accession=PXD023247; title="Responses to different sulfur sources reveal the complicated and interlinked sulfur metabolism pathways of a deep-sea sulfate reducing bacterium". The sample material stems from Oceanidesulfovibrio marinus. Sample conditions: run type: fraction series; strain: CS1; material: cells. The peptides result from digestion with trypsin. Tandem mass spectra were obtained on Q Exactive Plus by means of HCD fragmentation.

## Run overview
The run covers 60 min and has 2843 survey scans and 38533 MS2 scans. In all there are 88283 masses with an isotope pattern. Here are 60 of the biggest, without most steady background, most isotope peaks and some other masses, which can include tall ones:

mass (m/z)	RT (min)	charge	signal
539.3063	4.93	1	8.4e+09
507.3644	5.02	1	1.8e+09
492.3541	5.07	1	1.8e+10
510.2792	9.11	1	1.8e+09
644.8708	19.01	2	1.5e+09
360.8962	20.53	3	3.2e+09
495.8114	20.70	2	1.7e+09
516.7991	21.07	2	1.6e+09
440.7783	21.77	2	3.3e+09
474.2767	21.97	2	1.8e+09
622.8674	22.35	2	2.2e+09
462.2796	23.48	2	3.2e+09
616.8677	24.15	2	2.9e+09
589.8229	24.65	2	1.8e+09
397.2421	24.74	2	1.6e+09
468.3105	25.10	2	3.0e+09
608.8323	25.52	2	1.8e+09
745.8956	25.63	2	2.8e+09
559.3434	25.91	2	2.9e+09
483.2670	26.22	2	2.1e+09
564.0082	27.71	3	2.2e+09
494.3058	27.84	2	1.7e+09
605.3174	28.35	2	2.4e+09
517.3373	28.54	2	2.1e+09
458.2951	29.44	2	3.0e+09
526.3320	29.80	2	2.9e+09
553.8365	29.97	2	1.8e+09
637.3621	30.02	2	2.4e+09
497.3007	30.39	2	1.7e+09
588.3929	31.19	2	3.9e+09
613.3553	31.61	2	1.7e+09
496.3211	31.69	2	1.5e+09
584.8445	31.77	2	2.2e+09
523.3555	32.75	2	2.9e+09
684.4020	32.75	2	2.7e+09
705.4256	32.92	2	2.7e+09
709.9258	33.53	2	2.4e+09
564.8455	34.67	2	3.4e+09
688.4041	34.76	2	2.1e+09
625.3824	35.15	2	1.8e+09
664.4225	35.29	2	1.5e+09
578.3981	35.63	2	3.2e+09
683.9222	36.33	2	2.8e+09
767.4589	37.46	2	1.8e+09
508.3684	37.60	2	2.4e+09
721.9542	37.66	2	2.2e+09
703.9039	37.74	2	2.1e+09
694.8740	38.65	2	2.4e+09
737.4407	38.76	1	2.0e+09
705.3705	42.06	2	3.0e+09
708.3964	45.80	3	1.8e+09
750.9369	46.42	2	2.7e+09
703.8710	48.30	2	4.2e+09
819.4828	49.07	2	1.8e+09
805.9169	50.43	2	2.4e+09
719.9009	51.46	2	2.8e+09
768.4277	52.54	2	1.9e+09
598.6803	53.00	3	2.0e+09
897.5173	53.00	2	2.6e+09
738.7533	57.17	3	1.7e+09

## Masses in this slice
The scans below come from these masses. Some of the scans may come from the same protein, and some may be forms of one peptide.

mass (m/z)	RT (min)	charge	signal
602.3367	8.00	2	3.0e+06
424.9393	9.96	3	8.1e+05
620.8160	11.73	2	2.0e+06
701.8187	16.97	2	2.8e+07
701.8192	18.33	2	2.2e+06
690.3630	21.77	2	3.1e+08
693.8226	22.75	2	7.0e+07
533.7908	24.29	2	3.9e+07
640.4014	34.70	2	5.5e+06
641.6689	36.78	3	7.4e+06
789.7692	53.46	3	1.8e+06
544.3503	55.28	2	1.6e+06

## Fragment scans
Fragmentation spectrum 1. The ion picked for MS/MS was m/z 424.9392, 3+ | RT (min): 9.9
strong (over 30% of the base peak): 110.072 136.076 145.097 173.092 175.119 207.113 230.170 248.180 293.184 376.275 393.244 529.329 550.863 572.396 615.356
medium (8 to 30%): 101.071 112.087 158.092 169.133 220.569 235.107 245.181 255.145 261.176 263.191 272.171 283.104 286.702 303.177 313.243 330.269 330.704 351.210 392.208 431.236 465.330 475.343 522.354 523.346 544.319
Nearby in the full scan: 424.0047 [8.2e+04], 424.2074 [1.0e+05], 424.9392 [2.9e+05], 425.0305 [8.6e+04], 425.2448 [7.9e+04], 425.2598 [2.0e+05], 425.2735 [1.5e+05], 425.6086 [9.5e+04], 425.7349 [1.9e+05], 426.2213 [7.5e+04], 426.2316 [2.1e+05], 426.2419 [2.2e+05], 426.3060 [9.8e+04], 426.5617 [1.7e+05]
Assigned peaks: 572.396: y3 | 145.097: a2 | 230.170: tag ion | 376.275: y1 | 173.092: b2 | 550.863: y6++ | 529.329: int(GNK(tmt)) | 286.702: y3++ | 475.343: y2 | 465.330: y4++ | 522.354: y5++ | 351.210: b5++
Proposed peptides:
1) TAGNK(tmt)PVK(tmt) [0.99]

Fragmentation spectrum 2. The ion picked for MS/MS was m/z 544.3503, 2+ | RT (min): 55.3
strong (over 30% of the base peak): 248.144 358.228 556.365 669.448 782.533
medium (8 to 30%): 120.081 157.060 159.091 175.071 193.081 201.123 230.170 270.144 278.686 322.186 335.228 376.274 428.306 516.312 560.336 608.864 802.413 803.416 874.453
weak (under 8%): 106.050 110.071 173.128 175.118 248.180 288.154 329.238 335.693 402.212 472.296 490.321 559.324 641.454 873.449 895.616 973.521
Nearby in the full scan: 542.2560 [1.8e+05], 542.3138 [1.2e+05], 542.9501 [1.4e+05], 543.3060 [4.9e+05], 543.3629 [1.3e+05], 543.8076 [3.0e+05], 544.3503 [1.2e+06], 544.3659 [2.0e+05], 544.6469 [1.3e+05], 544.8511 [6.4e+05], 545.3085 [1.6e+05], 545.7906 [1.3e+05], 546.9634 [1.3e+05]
Assigned peaks: 669.448: b4 | 782.533: b5 | 556.365: b3 | 193.081: y2 | 201.123: int(LS) | 230.170: tag ion | 175.071: y2-H2O | 428.306: b2 | 895.616: b6 | 173.128: int(LS-CO) | 329.238: b1 | 106.050: y1 | 288.154: y3-H2O | 641.454: a4
Proposed peptides:
1) (tmt)-VVQLILSS [0.98]

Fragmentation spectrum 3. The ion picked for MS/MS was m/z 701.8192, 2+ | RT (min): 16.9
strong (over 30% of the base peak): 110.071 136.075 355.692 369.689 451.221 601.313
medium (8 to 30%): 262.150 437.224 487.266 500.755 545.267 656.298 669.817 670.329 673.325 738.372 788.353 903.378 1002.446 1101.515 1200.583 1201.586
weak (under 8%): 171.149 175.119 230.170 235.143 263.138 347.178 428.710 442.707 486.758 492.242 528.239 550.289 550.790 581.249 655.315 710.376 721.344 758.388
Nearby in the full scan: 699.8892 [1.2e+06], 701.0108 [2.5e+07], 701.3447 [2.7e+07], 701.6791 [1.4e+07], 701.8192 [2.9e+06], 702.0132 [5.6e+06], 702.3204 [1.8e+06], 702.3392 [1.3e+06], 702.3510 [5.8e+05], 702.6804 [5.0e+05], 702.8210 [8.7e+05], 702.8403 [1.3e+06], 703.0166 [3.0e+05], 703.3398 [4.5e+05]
Assigned peaks: 136.075: immonium Y | 669.817: precursor-CH4SO++ | 175.119: y1 | 230.170: tag ion | 581.249: y4-CH4SO | 758.388: b5
Proposed peptides:
1) (tmt)-NAIDDYC(cam)M(ox)R [0.90]
Another precursor seems to contribute: (tmt)-QENHYVVVDDQPGESR (3+, m/z 701.01): 262.150: y2 | 545.267: y5 | 601.313: b3 | 673.325: y6 | 738.372: b4 | 788.353: y7 | 903.378: y8 | 1002.446: y9 | 1101.515: y10 | 1200.583: y11

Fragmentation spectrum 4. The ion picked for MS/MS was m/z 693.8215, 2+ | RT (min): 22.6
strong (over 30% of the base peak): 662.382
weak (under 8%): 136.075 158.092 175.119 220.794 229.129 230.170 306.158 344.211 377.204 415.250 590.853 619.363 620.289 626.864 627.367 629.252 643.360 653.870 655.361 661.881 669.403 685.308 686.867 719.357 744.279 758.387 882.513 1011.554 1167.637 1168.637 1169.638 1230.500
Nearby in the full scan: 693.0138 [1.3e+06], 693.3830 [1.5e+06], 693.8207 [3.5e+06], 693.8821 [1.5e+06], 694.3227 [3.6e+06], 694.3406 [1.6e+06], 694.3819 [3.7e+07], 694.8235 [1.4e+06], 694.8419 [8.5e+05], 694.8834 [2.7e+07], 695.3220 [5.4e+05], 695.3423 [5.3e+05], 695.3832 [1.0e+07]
Assigned peaks: 175.119: y1 | 230.170: tag ion | 629.252: y4 | 758.387: b5 | 744.279: y5 | 643.360: b4 | 344.211: b1 | 306.158: y2 | 136.075: immonium Y | 158.092: y1-NH3 | 685.308: precursor-NH3++ | 415.250: b2
Proposed peptides:
1) (tmt)-NAIDDYC(cam)MR [0.99]
Another precursor seems to contribute: (tmt)-M(ox)ENVPGVAVAR (2+, m/z 694.38): 620.289: b3 | 669.403: y7 | 719.357: b4 | 882.513: y9 | 1011.554: y10

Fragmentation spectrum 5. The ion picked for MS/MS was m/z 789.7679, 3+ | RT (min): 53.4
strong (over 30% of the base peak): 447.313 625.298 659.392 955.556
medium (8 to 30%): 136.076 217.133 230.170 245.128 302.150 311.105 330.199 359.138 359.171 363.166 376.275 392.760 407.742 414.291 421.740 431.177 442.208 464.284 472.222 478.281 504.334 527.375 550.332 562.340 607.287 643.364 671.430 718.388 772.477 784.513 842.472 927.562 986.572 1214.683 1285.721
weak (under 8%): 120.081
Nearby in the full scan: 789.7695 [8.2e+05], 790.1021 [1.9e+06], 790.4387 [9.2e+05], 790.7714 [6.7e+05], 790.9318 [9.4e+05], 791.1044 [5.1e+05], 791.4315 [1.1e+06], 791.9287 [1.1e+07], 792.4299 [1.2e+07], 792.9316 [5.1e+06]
Assigned peaks: 659.392: y4 | 447.313: y2 | 136.076: immonium Y | 376.275: y1 | 330.199: y4++ | 784.513: b6 | 986.572: b8 | 230.170: tag ion | 772.477: y5 | 431.177: int(SDLD) | 671.430: b5 | 1285.721: b11 | 527.375: b3 | 1214.683: b10 | 562.340: y3 | 414.291: b2 | 311.105: int(YM(ox))
Proposed peptides:
1) (tmt)-AIIGSISDLDAYM(ox)LPDAK(tmt) [0.99]

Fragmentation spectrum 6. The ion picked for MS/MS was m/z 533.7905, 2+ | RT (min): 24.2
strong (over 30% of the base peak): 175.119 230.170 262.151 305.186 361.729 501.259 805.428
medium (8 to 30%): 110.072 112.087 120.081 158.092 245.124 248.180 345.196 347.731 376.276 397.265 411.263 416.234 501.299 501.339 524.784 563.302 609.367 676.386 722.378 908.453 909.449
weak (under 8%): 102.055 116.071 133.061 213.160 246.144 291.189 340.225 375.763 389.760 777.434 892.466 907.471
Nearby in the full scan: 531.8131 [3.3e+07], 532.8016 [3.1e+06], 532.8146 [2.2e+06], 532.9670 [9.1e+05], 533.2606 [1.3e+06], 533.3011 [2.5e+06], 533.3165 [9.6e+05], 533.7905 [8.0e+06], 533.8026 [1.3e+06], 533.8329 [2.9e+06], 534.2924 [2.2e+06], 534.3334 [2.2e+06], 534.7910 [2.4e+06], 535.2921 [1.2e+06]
Assigned peaks: 262.151: y2 | 175.119: y1 | 805.428: b5 | 230.170: tag ion | 563.302: b3 | 676.386: b4 | 158.092: y1-NH3 | 722.378: y6 | 345.196: b1 | 245.124: y2-NH3 | 416.234: b2 | 524.784: precursor-H2O++ | 120.081: immonium F | 112.087: immonium R-NH3 | 102.055: immonium E | 777.434: a5 | 892.466: b6
Proposed peptides:
1) (tmt)-DAFLESR [0.99]

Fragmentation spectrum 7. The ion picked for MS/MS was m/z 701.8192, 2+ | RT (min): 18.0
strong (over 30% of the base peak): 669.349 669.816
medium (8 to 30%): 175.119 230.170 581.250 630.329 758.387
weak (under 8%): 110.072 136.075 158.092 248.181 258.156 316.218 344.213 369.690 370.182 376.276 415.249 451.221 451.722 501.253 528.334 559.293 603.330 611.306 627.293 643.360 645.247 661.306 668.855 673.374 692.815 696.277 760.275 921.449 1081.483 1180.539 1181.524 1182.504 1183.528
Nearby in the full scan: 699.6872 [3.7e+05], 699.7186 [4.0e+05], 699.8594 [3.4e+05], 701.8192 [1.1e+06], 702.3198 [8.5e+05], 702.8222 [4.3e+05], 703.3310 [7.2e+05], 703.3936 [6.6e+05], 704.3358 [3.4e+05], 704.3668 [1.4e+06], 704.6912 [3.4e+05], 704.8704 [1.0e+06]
Against scan 4, the neutral mass is about 16.00 Da heavier. Shared peaks include that scan's b1, b2, b4, b5 and y1. Shifted by that mass: scan 4's y4 to 645.247, y5 to 760.275.
Assigned peaks: 669.816: precursor-CH4SO++ | 230.170: tag ion | 758.387: b5 | 581.250: y4-CH4SO | 175.119: y1 | 643.360: b4 | 136.075: immonium Y | 344.213: b1 | 696.277: y5-CH4SO | 645.247: y4 | 415.249: b2 | 258.156: y2-CH4SO | 692.815: precursor-H2O++ | 528.334: b3 | 1081.483: b7 | 158.092: y1-NH3 | 760.275: y5 | 316.218: a1 | 921.449: b6
Proposed peptides:
1) (tmt)-NAIDDYC(cam)M(ox)R [0.99]

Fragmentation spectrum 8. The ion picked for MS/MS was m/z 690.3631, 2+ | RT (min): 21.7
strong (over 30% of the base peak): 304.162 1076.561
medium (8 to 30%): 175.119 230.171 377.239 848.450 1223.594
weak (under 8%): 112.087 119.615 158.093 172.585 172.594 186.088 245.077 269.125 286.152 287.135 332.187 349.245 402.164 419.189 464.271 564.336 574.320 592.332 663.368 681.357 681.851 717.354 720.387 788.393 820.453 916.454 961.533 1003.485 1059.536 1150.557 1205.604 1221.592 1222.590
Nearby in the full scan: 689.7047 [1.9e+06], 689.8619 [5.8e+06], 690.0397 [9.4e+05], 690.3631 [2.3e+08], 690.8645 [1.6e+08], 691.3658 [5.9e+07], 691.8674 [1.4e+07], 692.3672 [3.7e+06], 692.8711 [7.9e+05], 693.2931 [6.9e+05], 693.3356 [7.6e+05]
Assigned peaks: 304.162: y2 | 1076.561: b8 | 175.119: y1 | 230.171: tag ion | 377.239: b1 | 848.450: b6 | 1003.485: y9 | 592.332: b3 | 663.368: b4 | 464.271: b2 | 349.245: a1 | 287.135: y2-NH3 | 961.533: b7 | 1205.604: b9 | 681.357: precursor-H2O++ | 681.851: precursor-NH3++ | 720.387: b5 | 286.152: y2-H2O | 788.393: y7 | 158.093: y1-NH3 | 402.164: y3-NH3 | 112.087: immonium R-NH3 | 916.454: y8 | 717.354: y6 | 186.088: int(GQ) | 245.077: int(DE) | 419.189: y3 | 574.320: b3-H2O | 1059.536: b8-NH3 | 564.336: a3 | 820.453: a6
Proposed peptides:
1) (tmt)-FSQAGQLDER [0.99]

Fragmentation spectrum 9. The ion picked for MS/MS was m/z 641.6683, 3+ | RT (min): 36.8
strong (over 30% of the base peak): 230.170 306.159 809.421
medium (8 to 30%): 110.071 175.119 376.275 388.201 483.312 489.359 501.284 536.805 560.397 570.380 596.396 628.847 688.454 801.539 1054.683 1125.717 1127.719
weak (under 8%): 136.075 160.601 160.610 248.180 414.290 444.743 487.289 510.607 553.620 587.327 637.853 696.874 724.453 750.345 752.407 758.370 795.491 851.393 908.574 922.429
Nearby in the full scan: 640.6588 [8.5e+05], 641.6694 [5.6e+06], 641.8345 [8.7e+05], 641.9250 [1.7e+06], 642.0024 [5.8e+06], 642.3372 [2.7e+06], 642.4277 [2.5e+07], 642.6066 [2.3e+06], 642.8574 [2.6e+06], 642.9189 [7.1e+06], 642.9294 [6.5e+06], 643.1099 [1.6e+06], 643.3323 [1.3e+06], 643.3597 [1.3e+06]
Assigned peaks: 306.159: y2 | 809.421: b12++ | 230.170: tag ion | 388.201: b4++ | 175.119: y1 | 536.805: b7++ | 501.284: b6++ | 628.847: b9-H2O++ | 637.853: b9++ | 587.327: b8++ | 922.429: y8 | 851.393: y7 | 750.345: y6 | 444.743: b5++ | 758.370: b4-NH3
Proposed peptides:
1) (tmt)-MREEILATTVEDMR [0.99]

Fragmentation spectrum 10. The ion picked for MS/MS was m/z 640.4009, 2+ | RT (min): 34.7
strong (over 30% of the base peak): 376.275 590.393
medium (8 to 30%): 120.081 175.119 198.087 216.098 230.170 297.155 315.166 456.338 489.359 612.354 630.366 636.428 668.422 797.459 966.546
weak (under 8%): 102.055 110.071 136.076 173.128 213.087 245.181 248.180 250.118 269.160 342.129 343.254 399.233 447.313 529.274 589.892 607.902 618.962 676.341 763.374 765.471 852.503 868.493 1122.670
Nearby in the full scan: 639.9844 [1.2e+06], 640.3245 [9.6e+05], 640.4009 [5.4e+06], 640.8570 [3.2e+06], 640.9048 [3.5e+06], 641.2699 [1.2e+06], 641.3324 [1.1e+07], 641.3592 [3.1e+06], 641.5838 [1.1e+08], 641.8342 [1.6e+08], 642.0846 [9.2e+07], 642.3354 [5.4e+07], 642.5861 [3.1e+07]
Assigned peaks: none
Proposed peptides: no peptide assigned

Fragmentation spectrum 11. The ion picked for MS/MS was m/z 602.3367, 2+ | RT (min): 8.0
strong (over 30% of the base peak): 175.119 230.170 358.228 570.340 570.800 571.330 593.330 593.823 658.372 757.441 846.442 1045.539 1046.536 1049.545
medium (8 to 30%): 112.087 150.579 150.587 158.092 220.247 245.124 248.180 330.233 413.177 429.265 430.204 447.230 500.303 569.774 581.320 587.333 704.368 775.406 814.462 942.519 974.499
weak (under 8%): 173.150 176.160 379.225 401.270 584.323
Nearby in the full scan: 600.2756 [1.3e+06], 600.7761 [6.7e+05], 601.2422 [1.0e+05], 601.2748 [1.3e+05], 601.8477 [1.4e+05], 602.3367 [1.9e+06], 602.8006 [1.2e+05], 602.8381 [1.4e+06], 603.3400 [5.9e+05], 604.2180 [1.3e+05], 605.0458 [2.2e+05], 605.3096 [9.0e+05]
Assigned peaks: 230.170: tag ion | 175.119: y1 | 358.228: b1 | 846.442: y9 | 658.372: b5 | 757.441: b6 | 593.823: precursor-NH3++ | 593.330: precursor-H2O++ | 429.265: b2 | 775.406: y8 | 330.233: a1 | 245.124: y2-NH3 | 587.333: b4 | 704.368: y7 | 814.462: b7 | 500.303: b3 | 158.092: y1-NH3 | 447.230: y4 | 942.519: b8 | 112.087: immonium R-NH3 | 430.204: y4-NH3 | 401.270: a2
Proposed peptides:
1) (tmt)-QAASAVGQSR [0.99]

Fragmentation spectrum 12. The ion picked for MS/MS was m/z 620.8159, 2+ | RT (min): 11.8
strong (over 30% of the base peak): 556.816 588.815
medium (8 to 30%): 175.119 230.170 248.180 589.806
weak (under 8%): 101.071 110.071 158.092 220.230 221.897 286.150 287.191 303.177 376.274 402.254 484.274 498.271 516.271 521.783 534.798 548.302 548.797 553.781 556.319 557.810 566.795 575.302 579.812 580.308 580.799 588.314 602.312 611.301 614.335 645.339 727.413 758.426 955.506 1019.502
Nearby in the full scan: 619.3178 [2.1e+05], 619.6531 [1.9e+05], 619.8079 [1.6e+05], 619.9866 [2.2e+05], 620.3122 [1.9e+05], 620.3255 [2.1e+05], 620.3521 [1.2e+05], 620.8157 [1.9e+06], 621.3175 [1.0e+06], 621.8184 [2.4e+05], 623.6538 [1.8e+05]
Assigned peaks: 588.815: precursor-CH4SO++ | 230.170: tag ion | 175.119: y1 | 614.335: b4-CH4SO | 286.150: y2-NH3 | 101.071: immonium Q | 158.092: y1-NH3 | 303.177: y2 | 727.413: b5-CH4SO
Proposed peptides:
1) (tmt)-M(ox)ATELM(ox)QR [0.90]

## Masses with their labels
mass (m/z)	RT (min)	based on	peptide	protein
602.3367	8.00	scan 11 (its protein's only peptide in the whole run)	(tmt)-QAASAVGQSR	proB (rests on one peptide)
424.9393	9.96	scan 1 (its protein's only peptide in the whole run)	TAGNK(tmt)PVK(tmt)	rnhA (rests on one peptide)
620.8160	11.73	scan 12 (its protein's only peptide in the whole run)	(tmt)-M(ox)ATELM(ox)QR	Motility protein (A0A6P1ZEW8) (rests on one peptide)
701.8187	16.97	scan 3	(tmt)-NAIDDYC(cam)M(ox)R	Peptidase M16 (A0ABX6NEW2)
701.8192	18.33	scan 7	(tmt)-NAIDDYC(cam)M(ox)R	Peptidase M16 (A0ABX6NEW2)
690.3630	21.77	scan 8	(tmt)-FSQAGQLDER	Peptidase M16 (A0ABX6NEW2)
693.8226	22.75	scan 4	(tmt)-NAIDDYC(cam)MR	Peptidase M16 (A0ABX6NEW2)
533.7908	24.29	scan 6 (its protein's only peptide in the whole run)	(tmt)-DAFLESR	histidine kinase (A0A6P1ZHX1) (rests on one peptide)
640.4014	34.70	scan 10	no label	-
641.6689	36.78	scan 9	(tmt)-MREEILATTVEDMR	Peptidase M16 (A0ABX6NEW2)
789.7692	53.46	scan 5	(tmt)-AIIGSISDLDAYM(ox)LPDAK(tmt)	Peptidase M16 (A0ABX6NEW2)
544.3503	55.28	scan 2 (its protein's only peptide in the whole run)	(tmt)-VVQLILSS	secE (rests on one peptide)

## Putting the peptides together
- Scans 3, 4, 5, 7, 8 and 9: 4 peptides of Peptidase M16 (E8L03_09480, A0ABX6NEW2). These scans cover residues 691-700, 896-913, 933-946 and 968-976 of its 985 residues.